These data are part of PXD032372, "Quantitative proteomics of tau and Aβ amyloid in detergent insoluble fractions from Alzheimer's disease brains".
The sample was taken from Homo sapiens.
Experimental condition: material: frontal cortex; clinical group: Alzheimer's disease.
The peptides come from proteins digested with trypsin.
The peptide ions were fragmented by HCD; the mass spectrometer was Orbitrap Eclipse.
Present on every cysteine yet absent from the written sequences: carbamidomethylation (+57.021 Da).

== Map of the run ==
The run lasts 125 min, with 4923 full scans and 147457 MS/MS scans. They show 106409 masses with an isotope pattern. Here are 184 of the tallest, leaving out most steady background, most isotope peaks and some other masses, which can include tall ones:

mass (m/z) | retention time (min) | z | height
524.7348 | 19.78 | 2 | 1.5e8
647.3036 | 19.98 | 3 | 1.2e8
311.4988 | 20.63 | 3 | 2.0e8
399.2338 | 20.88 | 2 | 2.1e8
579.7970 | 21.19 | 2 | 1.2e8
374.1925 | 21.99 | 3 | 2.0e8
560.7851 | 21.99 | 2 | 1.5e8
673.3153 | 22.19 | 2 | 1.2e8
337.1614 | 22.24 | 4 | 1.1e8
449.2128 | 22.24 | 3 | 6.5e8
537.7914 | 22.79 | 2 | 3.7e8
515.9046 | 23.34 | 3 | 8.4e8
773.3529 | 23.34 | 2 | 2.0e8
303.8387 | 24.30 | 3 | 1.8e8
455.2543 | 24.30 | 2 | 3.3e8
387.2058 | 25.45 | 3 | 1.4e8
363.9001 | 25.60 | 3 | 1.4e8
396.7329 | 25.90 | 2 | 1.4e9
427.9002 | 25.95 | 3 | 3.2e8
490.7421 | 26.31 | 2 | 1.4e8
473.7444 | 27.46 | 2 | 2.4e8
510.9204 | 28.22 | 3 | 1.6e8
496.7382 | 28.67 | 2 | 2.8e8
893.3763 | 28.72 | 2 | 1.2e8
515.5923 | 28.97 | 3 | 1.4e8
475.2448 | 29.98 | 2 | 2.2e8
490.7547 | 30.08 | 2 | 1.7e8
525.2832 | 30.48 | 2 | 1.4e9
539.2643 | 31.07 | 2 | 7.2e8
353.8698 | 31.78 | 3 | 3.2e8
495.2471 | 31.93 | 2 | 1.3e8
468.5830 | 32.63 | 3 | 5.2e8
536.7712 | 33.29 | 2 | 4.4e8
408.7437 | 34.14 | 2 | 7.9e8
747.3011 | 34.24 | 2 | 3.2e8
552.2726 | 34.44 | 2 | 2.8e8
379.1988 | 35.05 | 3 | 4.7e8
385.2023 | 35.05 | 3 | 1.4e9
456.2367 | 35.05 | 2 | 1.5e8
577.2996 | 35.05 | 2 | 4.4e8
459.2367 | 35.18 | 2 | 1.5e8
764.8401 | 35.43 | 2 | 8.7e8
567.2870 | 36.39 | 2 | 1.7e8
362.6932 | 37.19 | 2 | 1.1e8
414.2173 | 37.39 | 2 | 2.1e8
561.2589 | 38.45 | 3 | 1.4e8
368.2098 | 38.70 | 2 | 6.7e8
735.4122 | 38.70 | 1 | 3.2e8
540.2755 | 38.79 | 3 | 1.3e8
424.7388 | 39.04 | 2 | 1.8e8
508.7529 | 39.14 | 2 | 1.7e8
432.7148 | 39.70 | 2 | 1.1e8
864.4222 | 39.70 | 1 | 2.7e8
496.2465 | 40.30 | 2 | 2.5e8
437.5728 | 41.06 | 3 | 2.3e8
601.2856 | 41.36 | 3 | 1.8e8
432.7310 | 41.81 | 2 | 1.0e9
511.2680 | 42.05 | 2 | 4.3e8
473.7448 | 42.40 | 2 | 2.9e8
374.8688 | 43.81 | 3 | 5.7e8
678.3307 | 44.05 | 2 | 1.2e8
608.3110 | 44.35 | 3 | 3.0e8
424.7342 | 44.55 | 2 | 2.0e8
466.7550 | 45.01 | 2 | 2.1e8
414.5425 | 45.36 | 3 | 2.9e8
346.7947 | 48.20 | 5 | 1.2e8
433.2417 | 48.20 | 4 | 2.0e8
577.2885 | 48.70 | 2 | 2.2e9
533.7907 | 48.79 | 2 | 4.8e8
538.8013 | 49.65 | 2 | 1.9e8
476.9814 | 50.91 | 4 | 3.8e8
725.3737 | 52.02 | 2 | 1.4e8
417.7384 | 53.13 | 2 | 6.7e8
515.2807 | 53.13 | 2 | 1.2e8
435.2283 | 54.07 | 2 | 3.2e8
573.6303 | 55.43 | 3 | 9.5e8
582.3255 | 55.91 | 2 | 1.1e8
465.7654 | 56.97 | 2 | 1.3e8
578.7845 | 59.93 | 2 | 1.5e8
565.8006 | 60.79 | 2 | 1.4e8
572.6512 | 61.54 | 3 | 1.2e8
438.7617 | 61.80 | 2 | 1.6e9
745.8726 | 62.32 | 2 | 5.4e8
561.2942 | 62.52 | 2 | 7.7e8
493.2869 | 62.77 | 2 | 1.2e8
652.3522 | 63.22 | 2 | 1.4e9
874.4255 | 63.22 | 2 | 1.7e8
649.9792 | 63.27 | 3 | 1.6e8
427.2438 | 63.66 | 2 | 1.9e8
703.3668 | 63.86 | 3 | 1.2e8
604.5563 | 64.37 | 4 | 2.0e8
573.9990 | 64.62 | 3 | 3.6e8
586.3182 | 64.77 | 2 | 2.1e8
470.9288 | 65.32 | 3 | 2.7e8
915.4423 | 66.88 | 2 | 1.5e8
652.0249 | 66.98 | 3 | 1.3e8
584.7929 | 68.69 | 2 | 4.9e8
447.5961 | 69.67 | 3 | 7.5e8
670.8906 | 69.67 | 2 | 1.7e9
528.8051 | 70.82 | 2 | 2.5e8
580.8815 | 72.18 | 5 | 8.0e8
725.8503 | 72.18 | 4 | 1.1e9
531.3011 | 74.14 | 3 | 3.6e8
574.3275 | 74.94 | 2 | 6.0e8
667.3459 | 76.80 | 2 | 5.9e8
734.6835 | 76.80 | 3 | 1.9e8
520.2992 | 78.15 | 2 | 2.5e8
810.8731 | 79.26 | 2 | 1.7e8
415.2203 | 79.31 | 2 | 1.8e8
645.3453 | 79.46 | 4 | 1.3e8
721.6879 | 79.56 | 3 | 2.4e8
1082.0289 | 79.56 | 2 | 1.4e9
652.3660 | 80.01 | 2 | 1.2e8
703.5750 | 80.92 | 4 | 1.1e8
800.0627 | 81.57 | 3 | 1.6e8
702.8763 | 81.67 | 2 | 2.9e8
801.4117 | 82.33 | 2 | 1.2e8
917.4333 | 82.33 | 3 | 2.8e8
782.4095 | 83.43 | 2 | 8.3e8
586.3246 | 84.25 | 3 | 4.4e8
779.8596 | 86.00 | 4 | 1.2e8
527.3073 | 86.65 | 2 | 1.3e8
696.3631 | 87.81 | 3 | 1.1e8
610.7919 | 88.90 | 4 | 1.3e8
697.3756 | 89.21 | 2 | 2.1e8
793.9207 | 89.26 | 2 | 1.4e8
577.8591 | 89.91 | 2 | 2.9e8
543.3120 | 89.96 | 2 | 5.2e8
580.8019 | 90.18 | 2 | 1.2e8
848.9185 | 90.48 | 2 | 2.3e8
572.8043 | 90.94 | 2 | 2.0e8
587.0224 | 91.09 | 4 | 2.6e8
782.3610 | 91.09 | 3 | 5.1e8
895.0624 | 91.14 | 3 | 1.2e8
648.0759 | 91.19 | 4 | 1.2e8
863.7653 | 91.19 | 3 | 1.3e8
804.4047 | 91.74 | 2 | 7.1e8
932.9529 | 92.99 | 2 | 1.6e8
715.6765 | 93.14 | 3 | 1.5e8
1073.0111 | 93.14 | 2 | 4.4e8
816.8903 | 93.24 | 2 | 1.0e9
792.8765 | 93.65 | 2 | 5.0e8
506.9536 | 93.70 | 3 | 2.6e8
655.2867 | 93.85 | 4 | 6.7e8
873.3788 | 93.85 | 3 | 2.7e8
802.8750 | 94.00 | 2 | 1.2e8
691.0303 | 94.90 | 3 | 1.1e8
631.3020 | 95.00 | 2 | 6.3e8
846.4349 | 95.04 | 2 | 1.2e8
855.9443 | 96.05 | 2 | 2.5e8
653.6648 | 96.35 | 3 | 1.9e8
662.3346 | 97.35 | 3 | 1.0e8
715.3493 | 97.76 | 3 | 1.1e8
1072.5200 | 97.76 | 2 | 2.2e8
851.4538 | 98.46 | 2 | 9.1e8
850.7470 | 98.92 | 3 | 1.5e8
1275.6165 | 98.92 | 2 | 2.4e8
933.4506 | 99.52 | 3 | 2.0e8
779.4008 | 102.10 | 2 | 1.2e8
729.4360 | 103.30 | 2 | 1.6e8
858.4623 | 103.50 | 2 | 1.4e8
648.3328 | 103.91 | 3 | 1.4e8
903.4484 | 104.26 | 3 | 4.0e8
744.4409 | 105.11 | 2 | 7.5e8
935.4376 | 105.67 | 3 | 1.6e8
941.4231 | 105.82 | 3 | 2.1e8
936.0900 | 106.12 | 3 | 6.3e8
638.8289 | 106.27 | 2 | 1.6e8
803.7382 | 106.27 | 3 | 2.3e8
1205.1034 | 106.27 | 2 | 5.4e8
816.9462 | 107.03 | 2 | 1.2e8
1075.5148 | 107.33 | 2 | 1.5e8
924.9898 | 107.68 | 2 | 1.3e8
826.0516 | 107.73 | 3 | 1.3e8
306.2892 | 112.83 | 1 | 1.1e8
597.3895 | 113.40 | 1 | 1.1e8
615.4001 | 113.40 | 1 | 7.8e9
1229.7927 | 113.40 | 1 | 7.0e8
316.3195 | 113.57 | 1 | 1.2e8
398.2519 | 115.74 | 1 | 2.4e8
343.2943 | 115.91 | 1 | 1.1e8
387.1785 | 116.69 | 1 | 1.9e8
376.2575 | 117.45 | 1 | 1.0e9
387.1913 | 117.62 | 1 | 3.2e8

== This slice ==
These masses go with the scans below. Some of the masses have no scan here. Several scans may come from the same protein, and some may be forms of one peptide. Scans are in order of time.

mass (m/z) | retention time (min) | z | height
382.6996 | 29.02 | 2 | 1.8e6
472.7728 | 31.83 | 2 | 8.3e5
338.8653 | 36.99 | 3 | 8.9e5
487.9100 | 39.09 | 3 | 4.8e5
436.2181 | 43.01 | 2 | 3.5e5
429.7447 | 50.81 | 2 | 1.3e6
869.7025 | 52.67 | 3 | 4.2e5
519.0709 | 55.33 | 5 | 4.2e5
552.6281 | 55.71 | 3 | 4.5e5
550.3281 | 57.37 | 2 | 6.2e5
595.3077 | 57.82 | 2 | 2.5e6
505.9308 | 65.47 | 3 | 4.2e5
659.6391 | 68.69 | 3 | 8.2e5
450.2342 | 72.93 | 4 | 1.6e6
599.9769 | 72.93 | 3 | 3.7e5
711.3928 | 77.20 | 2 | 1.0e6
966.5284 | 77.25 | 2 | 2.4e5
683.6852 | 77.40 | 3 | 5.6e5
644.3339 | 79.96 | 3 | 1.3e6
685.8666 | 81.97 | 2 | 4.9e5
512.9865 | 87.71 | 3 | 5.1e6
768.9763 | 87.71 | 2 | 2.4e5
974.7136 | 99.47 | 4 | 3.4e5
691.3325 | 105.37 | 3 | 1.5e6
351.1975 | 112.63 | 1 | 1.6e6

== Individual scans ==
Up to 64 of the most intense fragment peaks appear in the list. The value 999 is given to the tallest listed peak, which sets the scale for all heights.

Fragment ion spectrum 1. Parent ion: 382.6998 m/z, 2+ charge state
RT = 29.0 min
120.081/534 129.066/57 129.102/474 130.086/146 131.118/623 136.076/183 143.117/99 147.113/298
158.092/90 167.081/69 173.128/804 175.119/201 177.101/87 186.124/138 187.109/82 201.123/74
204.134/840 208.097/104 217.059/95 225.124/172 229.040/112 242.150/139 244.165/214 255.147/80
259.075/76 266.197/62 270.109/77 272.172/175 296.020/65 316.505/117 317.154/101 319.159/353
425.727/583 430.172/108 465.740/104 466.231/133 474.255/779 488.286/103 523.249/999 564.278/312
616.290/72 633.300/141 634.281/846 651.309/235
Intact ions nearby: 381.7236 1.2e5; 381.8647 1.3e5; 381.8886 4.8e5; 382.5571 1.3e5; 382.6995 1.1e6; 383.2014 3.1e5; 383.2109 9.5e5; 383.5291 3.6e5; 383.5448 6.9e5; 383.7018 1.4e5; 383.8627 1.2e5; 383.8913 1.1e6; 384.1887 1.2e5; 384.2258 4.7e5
Peak assignments: 523.249: y5, 634.281: y6-NH3, 204.134: y2, 120.081: imm F, 129.102: y1-H2O, 319.159: y3, 147.113: y1, 651.309: y6, 225.124: b2-NH3, 130.086: y1-NH3, 633.300: y6-H2O, 242.150: b2, 186.124: y2-H2O, 466.231: y4, 317.154: y6-H2O^2, 187.109: y2-NH3
Suggested sequence: LQGFDGK (very high)

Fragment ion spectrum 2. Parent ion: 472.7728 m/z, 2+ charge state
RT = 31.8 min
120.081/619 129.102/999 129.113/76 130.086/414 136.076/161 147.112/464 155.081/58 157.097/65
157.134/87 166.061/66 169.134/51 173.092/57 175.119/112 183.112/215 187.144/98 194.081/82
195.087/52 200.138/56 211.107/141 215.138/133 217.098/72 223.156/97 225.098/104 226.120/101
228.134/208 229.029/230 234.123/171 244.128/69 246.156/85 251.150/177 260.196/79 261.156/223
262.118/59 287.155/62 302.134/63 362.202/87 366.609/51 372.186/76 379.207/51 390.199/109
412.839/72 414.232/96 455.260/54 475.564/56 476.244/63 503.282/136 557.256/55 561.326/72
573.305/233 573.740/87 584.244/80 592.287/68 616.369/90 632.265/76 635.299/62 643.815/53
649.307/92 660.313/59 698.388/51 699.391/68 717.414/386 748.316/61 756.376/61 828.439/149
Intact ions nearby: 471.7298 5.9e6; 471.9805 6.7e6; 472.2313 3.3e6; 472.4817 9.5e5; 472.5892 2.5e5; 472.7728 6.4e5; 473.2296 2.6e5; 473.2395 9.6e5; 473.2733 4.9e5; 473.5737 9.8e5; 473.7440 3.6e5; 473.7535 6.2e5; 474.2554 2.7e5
Peak assignments: 129.102: y1-H2O, 147.112: y1, 130.086: y1-NH3, 717.414: y6, 261.156: y2, 228.134: b2, 828.439: y7-NH3, 211.107: b2-NH3, 503.282: y4, 390.199: y3, 414.232: y7-H2O^2, 616.369: y5, 372.186: y3-H2O, 244.128: y2-NH3, 200.138: a2
Suggested sequence: VQTLIENK (very high)

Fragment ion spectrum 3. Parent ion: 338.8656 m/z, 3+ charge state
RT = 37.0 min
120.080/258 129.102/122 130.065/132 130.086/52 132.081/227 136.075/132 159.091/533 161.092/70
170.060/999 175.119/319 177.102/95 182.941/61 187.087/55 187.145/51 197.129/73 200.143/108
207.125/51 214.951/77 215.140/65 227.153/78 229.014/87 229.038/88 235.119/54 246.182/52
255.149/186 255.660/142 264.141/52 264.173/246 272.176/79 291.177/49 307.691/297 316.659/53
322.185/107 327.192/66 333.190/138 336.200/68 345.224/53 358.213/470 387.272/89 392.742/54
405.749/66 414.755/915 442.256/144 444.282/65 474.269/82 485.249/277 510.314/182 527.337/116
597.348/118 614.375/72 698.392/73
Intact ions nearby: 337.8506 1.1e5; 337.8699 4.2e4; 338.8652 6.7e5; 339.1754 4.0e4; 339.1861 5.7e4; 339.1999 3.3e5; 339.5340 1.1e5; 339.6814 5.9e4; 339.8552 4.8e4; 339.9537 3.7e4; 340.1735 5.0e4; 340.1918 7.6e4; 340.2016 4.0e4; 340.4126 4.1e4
Peak assignments: 414.755: y7^2, 159.091: imm W, 358.213: y6^2, 175.119: y1, 307.691: y5^2, 264.173: y4^2, 510.314: y4-NH3, 255.660: y4-NH3^2, 333.190: prec-NH3^3, 597.348: y5-NH3, 527.337: y4, 272.176: a2, 698.392: y6-NH3, 197.129: PV internal, 614.375: y5, 405.749: y7-H2O^2, 215.140: LT internal, 187.145: LT-CO internal
Suggested sequence: WLTSPVRR (very high)

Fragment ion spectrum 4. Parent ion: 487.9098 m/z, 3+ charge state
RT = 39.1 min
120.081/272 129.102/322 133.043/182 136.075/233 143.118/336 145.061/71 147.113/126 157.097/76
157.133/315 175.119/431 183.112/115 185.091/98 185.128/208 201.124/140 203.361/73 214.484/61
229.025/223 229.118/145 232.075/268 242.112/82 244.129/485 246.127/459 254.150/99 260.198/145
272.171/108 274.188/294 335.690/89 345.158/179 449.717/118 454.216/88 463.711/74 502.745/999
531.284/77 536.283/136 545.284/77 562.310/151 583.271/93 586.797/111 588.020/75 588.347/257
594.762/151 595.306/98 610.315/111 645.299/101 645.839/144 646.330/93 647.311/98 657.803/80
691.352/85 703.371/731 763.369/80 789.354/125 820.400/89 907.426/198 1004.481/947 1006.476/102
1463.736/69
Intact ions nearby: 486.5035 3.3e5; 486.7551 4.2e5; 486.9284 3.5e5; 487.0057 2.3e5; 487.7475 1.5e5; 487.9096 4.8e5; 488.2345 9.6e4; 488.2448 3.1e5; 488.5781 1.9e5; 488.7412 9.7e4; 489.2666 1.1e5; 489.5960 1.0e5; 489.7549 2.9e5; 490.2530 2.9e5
Peak assignments: 502.745: y8^2, 1004.481: y8, 175.119: y1, 157.133: a2, 185.128: b2, 907.426: y7, 133.043: imm C(cam), 345.158: b3, 562.310: y4, 820.400: y6, 454.216: y7^2, 691.352: y5, 545.284: y4-NH3
Suggested sequence: LACIPSEEVCKR (very high)

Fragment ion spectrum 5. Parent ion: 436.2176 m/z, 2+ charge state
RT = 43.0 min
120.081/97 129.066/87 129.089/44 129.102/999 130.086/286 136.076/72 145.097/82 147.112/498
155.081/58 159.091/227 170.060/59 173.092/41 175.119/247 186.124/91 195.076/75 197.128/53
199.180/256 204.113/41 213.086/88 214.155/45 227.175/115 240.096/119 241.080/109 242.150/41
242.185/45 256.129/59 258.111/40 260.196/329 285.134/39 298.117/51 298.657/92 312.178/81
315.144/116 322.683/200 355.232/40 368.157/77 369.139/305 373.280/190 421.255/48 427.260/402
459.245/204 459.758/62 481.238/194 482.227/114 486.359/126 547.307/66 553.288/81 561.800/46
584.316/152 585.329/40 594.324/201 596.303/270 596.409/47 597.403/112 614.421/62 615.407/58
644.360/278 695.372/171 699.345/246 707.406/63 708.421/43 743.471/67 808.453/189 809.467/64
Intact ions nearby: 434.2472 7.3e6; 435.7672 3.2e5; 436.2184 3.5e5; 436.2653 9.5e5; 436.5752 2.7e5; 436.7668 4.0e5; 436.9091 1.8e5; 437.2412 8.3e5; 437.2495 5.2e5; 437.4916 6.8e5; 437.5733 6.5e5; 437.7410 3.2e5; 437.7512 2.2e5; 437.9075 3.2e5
Peak assignments: 175.119: y1, 699.345: y5, 584.316: y4, 120.081: imm F, 145.097: a2, 136.076: imm Y, 155.081: b2-H2O, 421.255: y3, 173.092: b2
Suggested sequence: ATDYVFR (high)

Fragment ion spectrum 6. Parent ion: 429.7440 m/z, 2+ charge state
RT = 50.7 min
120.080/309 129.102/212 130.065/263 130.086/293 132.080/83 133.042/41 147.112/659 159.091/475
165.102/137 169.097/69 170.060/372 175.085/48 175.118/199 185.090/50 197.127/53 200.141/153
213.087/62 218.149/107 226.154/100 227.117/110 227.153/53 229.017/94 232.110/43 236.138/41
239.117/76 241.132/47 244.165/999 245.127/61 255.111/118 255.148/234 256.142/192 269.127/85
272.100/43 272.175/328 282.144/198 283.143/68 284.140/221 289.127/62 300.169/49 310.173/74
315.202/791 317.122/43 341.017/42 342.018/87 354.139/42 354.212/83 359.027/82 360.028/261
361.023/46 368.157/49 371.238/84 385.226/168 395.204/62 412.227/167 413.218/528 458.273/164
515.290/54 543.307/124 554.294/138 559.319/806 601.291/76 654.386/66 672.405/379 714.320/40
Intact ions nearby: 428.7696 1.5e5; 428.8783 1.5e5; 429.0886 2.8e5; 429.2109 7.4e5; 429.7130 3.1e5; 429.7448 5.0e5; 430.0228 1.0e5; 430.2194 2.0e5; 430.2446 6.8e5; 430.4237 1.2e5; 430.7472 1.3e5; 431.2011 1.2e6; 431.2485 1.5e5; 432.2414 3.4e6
Relative to scan 3, the neutral mass is about 156.10 Da lighter. The peaks in common include that scan's y1. Shifted by that mass: that scan's y4 to 371.238 (y3 here), y5 to 458.273 (y4 here).
Peak assignments: 559.319: y5, 159.091: imm W, 672.405: y6, 272.175: a2, 175.118: y1, 458.273: y4, 371.238: y3, 354.212: y3-NH3, 654.386: y6-H2O, 300.169: b2
Suggested sequence: WLTSPVR (high)

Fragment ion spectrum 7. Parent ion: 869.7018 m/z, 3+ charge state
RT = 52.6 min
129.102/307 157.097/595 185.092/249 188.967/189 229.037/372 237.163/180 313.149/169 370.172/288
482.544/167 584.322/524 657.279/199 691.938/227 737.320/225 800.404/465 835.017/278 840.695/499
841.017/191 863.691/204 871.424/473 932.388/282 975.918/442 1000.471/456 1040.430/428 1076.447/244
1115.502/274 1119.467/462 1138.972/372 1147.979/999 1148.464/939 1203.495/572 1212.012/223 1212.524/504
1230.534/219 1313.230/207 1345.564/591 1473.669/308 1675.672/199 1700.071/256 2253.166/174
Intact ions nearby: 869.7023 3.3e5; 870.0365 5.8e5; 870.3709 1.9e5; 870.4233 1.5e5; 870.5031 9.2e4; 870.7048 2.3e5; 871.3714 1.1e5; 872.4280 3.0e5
Peak assignments: 1147.979: y21^2, 157.097: a2, 1345.564: y11, 1203.495: y22-NH3^2, 584.322: y4, 1212.524: y10-H2O, 840.695: y23^3, 871.424: y7, 800.404: y6, 1119.467: y20^2, 1000.471: y8, 975.918: y17^2, 1040.430: y18^2, 1138.972: y21-H2O^2, 1473.669: y12, 370.172: b4, 932.388: b10, 1115.502: y9, 185.092: b2, 737.320: y12^2, 1212.012: y22^2, 1230.534: y10, 863.691: prec-H2O^3, 657.279: b7, 313.149: b3
Suggested sequence: SPQGSAESTSSDKDDDEATDYVFR (very high)

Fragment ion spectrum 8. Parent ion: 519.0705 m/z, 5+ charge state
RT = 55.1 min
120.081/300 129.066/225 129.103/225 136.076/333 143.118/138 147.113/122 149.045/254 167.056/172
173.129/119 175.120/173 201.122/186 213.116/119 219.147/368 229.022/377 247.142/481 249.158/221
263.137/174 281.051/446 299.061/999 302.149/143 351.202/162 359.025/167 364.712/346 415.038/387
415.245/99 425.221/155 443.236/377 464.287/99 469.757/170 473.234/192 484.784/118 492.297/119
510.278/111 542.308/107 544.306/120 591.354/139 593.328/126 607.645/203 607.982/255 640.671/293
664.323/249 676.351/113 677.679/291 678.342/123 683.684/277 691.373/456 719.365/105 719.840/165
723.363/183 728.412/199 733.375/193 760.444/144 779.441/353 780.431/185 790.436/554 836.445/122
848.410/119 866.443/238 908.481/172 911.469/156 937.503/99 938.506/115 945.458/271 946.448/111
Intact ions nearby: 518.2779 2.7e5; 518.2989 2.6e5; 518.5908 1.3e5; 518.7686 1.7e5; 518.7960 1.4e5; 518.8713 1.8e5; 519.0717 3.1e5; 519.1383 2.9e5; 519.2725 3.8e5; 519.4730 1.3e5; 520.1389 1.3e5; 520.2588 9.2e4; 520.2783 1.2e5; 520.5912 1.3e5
Peak assignments: 443.236: b4, 640.671: y15^3, 683.684: y16^3, 945.458: y7, 607.982: y14^3+i, 607.645: y14^3, 733.375: y5, 473.234: y7^2, 175.120: y1, 425.221: b4-H2O, 848.410: y6, 213.116: b4-H2O^2, 542.308: b5, 415.245: a4
Suggested sequence: RGQTVEVLERPHDKPDWCLVR at M+1 (high)

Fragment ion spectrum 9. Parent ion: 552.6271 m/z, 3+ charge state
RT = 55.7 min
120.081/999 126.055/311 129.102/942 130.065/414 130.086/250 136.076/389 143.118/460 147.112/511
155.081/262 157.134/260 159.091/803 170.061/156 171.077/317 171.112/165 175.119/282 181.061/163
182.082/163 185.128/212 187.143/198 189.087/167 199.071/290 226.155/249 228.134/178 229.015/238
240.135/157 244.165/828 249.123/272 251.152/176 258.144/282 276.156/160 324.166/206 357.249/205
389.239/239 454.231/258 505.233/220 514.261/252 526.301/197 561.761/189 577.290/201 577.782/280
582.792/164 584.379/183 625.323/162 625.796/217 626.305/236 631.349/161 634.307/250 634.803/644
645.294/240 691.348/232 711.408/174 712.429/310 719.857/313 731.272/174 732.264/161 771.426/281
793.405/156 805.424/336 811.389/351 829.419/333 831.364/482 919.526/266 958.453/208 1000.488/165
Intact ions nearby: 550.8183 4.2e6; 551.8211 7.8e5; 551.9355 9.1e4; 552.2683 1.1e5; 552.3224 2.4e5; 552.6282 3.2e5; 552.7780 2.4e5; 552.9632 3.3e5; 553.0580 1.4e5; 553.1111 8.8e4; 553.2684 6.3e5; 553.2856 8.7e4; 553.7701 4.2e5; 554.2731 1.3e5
Peak assignments: 129.102: y1-H2O, 244.165: y2, 147.112: y1, 831.364: b9, 712.429: y6, 130.086: y1-NH3, 226.155: y2-H2O, 645.294: b7, 357.249: y3, 584.379: y5
Suggested sequence: KNSGSGNADLQNLLPK (high)

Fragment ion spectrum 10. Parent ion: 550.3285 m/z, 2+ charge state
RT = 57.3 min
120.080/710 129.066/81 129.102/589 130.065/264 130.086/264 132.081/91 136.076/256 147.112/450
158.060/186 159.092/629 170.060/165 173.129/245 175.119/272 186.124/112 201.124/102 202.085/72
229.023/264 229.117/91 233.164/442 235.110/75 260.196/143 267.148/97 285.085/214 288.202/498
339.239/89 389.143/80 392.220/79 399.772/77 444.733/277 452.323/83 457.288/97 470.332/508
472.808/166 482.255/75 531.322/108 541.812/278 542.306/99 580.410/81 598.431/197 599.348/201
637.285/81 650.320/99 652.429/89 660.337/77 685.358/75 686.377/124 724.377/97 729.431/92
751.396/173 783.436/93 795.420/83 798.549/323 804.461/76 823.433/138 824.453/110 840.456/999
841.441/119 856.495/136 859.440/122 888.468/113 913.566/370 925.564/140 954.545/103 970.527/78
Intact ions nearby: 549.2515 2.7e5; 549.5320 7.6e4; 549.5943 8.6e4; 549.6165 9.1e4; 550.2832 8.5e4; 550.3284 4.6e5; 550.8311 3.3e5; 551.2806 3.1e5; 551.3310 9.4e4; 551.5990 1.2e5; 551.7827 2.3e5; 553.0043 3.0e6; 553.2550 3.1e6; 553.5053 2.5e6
Peak assignments: 840.456: b7, 159.092: imm W, 129.102: y1-H2O, 470.332: y4, 147.112: y1, 913.566: y8, 798.549: y7, 541.812: prec-NH3^2, 130.086: y1-NH3, 598.431: y5, 260.196: y2, 823.433: b7-NH3, 457.288: y8^2, 339.239: IKP internal, 452.323: y4-H2O, 389.143: b3, 399.772: y7^2
Suggested sequence: WDSIKPLLK (very high)

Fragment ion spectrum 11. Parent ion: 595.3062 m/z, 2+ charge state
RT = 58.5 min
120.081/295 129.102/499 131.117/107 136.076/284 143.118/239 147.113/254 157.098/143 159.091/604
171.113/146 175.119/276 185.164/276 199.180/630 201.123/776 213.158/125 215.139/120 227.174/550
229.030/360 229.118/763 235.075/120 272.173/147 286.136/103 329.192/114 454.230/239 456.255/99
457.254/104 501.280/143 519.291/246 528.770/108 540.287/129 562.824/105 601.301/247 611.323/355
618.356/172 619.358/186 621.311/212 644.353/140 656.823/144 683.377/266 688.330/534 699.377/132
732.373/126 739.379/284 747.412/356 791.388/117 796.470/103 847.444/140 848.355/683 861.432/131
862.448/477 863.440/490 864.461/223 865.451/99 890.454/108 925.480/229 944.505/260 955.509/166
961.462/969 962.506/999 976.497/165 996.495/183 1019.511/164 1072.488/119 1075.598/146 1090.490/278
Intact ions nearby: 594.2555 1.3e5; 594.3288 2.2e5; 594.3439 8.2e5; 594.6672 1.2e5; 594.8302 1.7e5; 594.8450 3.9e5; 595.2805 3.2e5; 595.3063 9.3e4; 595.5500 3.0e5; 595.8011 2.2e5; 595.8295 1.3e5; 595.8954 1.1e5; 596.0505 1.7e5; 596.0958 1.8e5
Peak assignments: 175.119: y1, 143.118: a2, 955.509: y8-CH4SO, 1019.511: y8, 272.173: y2, 171.113: b2, 644.353: y5, 791.388: y6, 890.454: y7
Suggested sequence: AVEVM[Oxidation]CIVPR (high)
Likely also present: VELCSFSGYK, 2+, precursor 595.28. Ions: 147.113: y1, 229.118: b2, 454.230: y4, 601.301: y5, 688.330: y6, 848.355: y7, 1090.490: y9

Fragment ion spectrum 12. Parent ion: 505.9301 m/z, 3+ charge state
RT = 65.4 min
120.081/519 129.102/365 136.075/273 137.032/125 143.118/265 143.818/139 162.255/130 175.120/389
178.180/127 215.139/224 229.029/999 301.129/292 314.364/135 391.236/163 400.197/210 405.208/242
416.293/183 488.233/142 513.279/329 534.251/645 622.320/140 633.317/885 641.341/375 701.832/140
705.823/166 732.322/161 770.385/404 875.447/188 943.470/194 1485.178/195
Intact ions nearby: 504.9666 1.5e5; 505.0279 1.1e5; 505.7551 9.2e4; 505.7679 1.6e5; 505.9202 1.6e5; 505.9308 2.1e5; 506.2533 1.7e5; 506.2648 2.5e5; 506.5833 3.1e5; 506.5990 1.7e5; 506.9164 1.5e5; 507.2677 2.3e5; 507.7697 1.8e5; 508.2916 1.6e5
Peak assignments: 633.317: y5, 534.251: y4, 770.385: b6, 175.120: y1, 641.341: b5, 513.279: b4, 301.129: b2, 136.075: imm Y, 405.208: y3, 400.197: b3, 875.447: y7
Suggested sequence: HYVLQELVETER (very high)

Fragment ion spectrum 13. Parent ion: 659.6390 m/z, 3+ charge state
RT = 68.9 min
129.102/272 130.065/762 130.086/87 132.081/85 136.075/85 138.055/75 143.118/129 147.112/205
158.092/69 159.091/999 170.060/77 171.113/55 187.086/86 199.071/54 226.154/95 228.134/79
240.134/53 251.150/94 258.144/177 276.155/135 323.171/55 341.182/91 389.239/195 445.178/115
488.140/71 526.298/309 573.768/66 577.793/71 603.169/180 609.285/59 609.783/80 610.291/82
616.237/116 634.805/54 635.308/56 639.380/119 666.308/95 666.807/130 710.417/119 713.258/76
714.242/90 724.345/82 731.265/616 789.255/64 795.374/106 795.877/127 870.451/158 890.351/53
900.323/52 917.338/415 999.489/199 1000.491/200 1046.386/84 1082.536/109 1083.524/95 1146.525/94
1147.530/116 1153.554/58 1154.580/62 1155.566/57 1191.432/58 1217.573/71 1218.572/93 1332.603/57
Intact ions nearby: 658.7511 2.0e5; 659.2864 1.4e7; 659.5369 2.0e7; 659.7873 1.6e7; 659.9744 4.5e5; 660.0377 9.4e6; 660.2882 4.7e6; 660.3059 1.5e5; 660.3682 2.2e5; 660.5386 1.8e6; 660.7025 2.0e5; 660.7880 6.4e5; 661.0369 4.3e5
Peak assignments: 159.091: imm W, 129.102: y1-H2O, 147.112: y1, 389.239: y3, 258.144: y2-H2O, 276.155: y2, 1082.536: y9, 130.086: y1-NH3, 136.075: imm Y
Suggested sequence: CDRNYWYFTPANLEK (low)
Likely also present: KPDCDDWESGLNAM[Oxidation]ECALHLEK, 4+, precursor 659.28. Ions: 226.154: b2, 341.182: b3, 526.298: y4, 616.237: b5, 639.380: y5, 710.417: y6, 731.265: b6, 870.451: y7, 999.489: y8, 1046.386: b8, 1146.525: y9, 1217.573: y10

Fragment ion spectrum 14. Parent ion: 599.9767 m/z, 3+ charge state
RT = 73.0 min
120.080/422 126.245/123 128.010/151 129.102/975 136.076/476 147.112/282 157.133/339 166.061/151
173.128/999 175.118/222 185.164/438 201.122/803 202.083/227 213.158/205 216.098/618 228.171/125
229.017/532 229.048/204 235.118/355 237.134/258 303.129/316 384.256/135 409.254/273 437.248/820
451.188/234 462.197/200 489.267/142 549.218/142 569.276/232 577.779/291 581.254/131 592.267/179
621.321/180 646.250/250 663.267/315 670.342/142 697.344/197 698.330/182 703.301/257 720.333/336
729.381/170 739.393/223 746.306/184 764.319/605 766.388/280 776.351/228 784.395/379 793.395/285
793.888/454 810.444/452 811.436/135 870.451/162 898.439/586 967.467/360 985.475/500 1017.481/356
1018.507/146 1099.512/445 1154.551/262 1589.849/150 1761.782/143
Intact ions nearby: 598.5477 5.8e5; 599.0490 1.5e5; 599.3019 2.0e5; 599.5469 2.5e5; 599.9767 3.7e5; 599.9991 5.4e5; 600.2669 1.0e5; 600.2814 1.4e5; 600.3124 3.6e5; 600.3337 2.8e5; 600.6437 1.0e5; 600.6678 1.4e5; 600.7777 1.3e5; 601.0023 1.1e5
Peak assignments: 136.076: imm Y, 185.164: a2, 120.080: imm F, 784.395: y12-H2O^2, 1017.481: y7, 577.779: y8^2, 793.395: y12^2, 1154.551: y8, 569.276: y8-NH3^2, 776.351: y5, 175.118: y1, 213.158: b2
Suggested sequence: IVFGNIHQIYDWHR (high)

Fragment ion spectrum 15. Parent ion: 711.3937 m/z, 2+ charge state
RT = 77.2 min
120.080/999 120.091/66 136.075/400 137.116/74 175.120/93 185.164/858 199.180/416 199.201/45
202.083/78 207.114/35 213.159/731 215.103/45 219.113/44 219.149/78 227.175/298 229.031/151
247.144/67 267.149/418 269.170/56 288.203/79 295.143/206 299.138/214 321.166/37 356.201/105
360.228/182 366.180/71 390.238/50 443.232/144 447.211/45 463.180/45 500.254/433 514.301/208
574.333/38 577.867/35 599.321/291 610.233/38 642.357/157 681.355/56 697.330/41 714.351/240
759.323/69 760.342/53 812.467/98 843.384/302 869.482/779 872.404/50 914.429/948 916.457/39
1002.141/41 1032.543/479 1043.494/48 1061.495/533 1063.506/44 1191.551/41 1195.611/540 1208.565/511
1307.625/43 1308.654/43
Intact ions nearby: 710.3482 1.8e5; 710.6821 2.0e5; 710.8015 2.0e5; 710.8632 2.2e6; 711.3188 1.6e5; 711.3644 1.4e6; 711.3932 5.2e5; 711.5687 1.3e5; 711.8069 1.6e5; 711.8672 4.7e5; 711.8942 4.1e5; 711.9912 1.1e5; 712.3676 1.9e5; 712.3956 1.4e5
Peak assignments: 869.482: y8, 1195.611: y10, 1032.543: y9, 199.180: a2, 136.075: imm Y, 227.175: b2, 514.301: y4, 642.357: y5, 812.467: y7, 175.120: y1, 288.203: y2, 390.238: b3
Suggested sequence: LIYYGGIQPEIR (very high)

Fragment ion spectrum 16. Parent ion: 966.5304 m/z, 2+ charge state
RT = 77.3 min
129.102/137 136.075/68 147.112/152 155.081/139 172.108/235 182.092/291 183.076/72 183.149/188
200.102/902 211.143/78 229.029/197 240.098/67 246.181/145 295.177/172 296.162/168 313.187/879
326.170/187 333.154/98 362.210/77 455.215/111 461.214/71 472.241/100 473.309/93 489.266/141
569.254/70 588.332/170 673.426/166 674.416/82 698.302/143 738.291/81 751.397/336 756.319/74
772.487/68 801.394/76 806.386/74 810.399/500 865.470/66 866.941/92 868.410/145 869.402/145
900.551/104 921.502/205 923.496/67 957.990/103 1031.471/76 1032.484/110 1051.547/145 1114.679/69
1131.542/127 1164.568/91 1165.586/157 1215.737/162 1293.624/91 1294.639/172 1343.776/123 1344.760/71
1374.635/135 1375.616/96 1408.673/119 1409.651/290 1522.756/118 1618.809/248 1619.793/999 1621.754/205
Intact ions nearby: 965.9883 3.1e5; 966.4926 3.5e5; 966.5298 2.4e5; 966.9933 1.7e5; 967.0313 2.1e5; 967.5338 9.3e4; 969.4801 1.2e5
Peak assignments: 673.426: y6, 1215.737: y11, 147.112: y1, 129.102: y1-H2O, 1343.776: y12, 900.551: y8, 333.154: b3, 473.309: y4, 461.214: b4, 1114.679: y10, 772.487: y7
Suggested sequence: FGQQQQTTLQVTVNVIK (high)
Likely also present: QAIPLDENEGIYVQDVK, 2+, precursor 965.99. Ions: 200.102: b2, 246.181: y2, 313.187: b3, 489.266: y4, 588.332: y5, 751.397: y6, 921.502: y8, 1293.624: y11

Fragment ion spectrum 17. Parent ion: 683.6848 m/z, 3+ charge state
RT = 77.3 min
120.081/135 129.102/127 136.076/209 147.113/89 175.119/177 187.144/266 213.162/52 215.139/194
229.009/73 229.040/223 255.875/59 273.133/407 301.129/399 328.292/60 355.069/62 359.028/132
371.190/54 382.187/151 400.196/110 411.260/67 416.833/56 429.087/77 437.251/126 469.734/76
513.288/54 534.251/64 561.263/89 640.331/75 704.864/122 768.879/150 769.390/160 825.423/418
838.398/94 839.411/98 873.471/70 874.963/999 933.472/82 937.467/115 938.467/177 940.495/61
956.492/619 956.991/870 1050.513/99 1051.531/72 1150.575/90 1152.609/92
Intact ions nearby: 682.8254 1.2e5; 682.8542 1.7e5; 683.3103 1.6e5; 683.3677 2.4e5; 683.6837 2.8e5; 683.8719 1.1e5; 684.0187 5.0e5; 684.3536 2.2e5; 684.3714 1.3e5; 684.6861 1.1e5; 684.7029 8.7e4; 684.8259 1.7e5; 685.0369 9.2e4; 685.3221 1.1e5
Relative to scan 12, this peptide measures about 533.26 Da heavier. The peaks in common include that scan's b2, b3, b4 and y1. Shifted by that mass: scan 12's y3 to 938.467 (y7 here).
Peak assignments: 874.963: y14^2, 956.991: y15^2+i, 956.492: y15^2, 825.423: y13^2, 273.133: a2, 301.129: b2, 136.076: imm Y, 175.119: y1, 938.467: y7, 382.187: b3-H2O, 768.879: y12^2, 437.251: y3, 704.864: y11^2, 400.196: b3, 469.734: y7^2, 640.331: y10^2, 534.251: y8^2, 371.190: LQE internal, 513.288: b4
Suggested sequence: HYVLQELVETERDYVR (very high)

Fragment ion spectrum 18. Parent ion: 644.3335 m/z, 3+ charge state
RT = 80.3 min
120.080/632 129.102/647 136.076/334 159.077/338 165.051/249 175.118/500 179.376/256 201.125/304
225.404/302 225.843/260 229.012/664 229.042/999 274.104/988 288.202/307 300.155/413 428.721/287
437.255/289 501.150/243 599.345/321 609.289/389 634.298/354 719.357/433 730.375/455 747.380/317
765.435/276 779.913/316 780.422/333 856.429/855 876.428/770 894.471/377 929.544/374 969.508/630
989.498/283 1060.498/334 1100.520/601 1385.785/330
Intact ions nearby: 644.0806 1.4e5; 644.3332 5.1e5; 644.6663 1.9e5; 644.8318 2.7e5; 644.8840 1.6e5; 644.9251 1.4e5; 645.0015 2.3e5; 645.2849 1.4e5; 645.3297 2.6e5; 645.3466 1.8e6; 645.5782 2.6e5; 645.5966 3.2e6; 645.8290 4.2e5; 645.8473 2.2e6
Peak assignments: 274.104: b3, 856.429: y8, 120.080: imm F, 969.508: y9, 175.118: y1, 730.375: y13^2, 719.357: y7, 159.077: b2, 780.422: y14^2+i, 779.913: y14^2, 428.721: y8^2
Suggested sequence: TGDVVETFILHSSSPSVR (high)
Likely also present: LDALEIACEVR, 2+, precursor 644.83. Ions: 300.155: b3, 634.298: y5, 747.380: y6, 876.428: y7

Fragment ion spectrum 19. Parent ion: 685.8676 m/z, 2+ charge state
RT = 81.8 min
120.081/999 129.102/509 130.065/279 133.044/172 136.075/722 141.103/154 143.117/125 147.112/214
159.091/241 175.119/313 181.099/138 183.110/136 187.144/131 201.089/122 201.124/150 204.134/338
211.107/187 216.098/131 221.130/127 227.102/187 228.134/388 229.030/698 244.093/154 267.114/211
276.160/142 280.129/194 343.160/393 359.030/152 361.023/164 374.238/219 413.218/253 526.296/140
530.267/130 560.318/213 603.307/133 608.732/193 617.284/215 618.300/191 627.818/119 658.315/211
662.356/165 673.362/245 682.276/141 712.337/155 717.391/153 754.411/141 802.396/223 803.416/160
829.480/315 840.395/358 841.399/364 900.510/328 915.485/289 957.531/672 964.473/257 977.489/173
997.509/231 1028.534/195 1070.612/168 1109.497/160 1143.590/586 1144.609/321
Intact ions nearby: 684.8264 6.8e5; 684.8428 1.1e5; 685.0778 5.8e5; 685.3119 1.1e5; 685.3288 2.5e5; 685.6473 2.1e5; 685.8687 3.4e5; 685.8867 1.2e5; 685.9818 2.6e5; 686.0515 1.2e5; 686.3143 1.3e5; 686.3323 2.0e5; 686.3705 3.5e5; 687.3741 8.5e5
Peak assignments: 120.081: imm F, 1143.590: y9, 129.102: y1-H2O, 343.160: b3, 228.134: b2, 915.485: y7, 413.218: y3, 673.362: y5, 802.396: y6, 147.112: y1, 211.107: b2-NH3, 276.160: y2, 526.296: y4, 627.818: y10-NH3^2
Suggested sequence: VQDLLEFLHEK (very high)

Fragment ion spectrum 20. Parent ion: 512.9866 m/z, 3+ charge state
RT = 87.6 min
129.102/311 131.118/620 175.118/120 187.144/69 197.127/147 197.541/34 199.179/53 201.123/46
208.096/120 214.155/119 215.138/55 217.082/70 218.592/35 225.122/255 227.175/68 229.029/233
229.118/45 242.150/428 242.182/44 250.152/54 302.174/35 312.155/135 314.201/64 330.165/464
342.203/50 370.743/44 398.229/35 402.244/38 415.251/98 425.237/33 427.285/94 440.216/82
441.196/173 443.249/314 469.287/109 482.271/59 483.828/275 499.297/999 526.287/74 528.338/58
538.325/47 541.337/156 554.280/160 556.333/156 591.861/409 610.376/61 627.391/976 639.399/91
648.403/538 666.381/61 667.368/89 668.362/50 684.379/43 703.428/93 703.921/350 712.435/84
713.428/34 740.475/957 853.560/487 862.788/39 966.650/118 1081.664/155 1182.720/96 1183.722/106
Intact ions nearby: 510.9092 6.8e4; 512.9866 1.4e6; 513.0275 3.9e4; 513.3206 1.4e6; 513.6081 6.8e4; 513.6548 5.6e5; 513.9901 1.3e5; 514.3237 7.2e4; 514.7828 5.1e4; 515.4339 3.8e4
Peak assignments: 499.297: y4, 627.391: y5, 740.475: y6, 648.403: y11^2, 853.560: y7, 330.165: LTD internal, 242.150: b2, 591.861: y10^2, 703.921: y12-NH3^2, 443.249: LTDL internal, 483.828: y8^2, 225.122: b2-NH3, 554.280: b5-NH3, 541.337: y9^2, 1081.664: y9, 197.127: PV internal, 312.155: LTD-H2O internal, 175.118: y1, 214.155: a2, 966.650: y8, 1183.722: y10+i, 1182.720: y10, 427.285: y7^2, 703.428: y12-H2O^2, 639.399: y11-H2O^2, 667.368: b6-NH3, 712.435: y12^2, 217.082: TD internal, 187.144: LT-CO internal, 227.175: LL internal, 314.201: y5^2, 610.376: y5-NH3, 666.381: b6-H2O, 482.271: y4-NH3, 215.138: LT internal, 250.152: y4^2, 199.179: LL-CO internal, 342.203: DLL internal, 201.123: DL-CO internal, 229.118: DL internal, 370.743: y6^2, 402.244: y3
Suggested sequence: LQLTDLLIKPVQR (very high)

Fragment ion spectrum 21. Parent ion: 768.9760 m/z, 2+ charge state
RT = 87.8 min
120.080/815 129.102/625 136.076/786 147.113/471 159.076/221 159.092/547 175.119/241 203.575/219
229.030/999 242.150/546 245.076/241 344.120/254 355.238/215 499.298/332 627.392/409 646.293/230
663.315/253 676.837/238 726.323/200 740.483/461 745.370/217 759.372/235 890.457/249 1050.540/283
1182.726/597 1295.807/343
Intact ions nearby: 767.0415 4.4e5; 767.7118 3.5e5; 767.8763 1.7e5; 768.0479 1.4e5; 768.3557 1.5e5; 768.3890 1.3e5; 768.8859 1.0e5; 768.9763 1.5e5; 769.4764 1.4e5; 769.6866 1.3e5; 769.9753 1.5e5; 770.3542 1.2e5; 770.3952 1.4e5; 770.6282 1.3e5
The same neutral mass as scan 20, in a different charge state and at about the same time. Recurring here: that scan's b2, y1, y4, y5, y6 and y10.
Peak assignments: 1182.726: y10, 242.150: b2, 740.483: y6, 627.392: y5, 1295.807: y11, 499.298: y4, 175.119: y1, 355.238: b3
Suggested sequence: LQLTDLLIKPVQR (very high)

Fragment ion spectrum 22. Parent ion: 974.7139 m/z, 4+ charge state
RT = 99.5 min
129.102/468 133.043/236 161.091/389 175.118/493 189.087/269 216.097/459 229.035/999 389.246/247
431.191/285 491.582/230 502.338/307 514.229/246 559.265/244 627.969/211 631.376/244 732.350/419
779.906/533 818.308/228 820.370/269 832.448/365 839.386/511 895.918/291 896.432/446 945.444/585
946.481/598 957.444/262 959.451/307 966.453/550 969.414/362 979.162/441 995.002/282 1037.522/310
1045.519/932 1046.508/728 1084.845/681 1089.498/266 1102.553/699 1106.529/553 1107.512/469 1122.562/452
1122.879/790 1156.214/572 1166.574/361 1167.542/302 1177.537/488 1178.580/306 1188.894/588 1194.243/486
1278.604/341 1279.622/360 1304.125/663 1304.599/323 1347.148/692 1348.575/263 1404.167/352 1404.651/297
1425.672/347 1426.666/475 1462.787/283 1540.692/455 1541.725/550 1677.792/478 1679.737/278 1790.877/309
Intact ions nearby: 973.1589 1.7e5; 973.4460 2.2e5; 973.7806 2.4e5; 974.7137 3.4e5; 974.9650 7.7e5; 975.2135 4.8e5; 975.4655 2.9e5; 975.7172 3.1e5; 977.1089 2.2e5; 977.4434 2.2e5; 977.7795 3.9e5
Peak assignments: 1045.519: y18^2, 1347.148: y24^2, 946.481: y8, 945.444: y16^2, 1106.529: y9, 839.386: y14^2, 175.118: y1, 1677.792: y14, 1426.666: y12+i, 1540.692: y13, 161.091: a2, 832.448: y7, 1166.574: y20^2, 1425.672: y12, 1278.604: y11, 1790.877: y15, 502.338: y4, 1178.580: b22^2, 1404.651: b14, 895.918: y15^2, 431.191: b4, 995.002: y17^2, 189.087: b2, 1089.498: y9-NH3, 389.246: y3, 514.229: b5-H2O, 631.376: y5, 133.043: imm C(cam)
Suggested sequence: TSQNTLDSDKLSGGCELTVVIHDFTACNSNELTIR (very high)

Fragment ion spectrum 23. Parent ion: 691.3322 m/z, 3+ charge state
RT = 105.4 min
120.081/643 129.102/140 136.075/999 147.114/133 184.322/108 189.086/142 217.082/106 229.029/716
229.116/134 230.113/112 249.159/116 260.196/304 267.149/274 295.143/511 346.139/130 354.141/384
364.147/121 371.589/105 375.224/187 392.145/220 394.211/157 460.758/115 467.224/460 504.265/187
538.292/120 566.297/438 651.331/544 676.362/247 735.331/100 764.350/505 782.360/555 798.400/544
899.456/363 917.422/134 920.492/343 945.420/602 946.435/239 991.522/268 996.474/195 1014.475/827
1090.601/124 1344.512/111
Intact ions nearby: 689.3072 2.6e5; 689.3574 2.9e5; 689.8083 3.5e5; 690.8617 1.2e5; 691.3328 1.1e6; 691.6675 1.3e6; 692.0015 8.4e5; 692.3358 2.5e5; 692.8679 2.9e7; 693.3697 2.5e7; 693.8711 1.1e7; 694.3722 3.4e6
Peak assignments: 136.075: imm Y, 1014.475: y8, 120.081: imm F, 945.420: b8, 782.360: b7, 651.331: y5, 798.400: y6, 295.143: FF internal, 764.350: b7-H2O, 467.224: b4, 566.297: b5, 354.141: b3, 899.456: y7, 260.196: y2, 267.149: FF-CO internal, 392.145: FED internal, 996.474: y8-H2O, 504.265: y4, 375.224: y3, 189.086: a2, 129.102: y1-H2O, 229.116: ID internal, 147.114: y1, 346.139: DTF-H2O internal, 364.147: DTF internal, 217.082: b2
Suggested sequence: SEHIVSEYIDTFFEDLK (very high)

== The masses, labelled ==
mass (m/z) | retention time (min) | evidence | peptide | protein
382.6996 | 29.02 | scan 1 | LQGFDGK | TRIO
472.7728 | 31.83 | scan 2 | VQTLIENK | SGSM1
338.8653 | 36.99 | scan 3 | WLTSPVRR | TRIO (or a close relative)
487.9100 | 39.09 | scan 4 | LACIPSEEVCKR | TRIO
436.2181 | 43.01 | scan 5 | ATDYVFR | SGSM1 (or a close relative)
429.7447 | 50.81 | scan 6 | WLTSPVR | TRIO (or a close relative)
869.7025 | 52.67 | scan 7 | SPQGSAESTSSDKDDDEATDYVFR | SGSM1
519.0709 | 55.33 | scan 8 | RGQTVEVLERPHDKPDWCLVR at M+1 | TRIO
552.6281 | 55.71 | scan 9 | KNSGSGNADLQNLLPK | TRIO
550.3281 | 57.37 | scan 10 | WDSIKPLLK | TRIO
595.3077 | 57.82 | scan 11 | AVEVM[Oxidation]CIVPR | TRIO
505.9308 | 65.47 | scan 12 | HYVLQELVETER | TRIO
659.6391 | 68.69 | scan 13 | CDRNYWYFTPANLEK (uncertain) | SGSM1, if the peptide is right
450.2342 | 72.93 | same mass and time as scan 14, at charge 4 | IVFGNIHQIYDWHR | TRIO
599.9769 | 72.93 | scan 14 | IVFGNIHQIYDWHR | TRIO
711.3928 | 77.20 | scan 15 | LIYYGGIQPEIR | SGSM1
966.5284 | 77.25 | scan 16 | FGQQQQTTLQVTVNVIK | TRIO
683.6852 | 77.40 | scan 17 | HYVLQELVETERDYVR | TRIO
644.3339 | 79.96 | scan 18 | TGDVVETFILHSSSPSVR | TRIO
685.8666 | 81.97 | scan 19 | VQDLLEFLHEK | TRIO
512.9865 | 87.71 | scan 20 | LQLTDLLIKPVQR | TRIO
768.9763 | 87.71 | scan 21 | LQLTDLLIKPVQR | TRIO
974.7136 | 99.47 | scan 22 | TSQNTLDSDKLSGGCELTVVIHDFTACNSNELTIR | TRIO
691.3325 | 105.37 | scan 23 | SEHIVSEYIDTFFEDLK | TRIO
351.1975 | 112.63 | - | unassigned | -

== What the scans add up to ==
- Scans 1, 3, 4, 6, 8, 9, 10, 11, 12, 14, 16, 17, 18, 19, 20, 21, 22 and 23: 17 peptides of Triple functional domain protein (TRIO, O75962). These scans cover residues 111-122, 135-143, 295-310, 713-729, 878-888, 1644-1699, 1776-1783, 1971-1986, 2014-2027, 2068-2084, 2091-2103, 2131-2140, 2151-2157 and 2242-2259 of its 3097 residues. 2 of the peptides could also come from a close relative.
- Scans 2, 5, 7 and 15: 4 peptides of Small G protein signaling modulator 1 (SGSM1, Q2NKQ1). These scans cover residues 397-420, 612-623 and 1141-1148 of its 1148 residues. 1 of the peptides could also come from a close relative. Scan 13 may belong here too.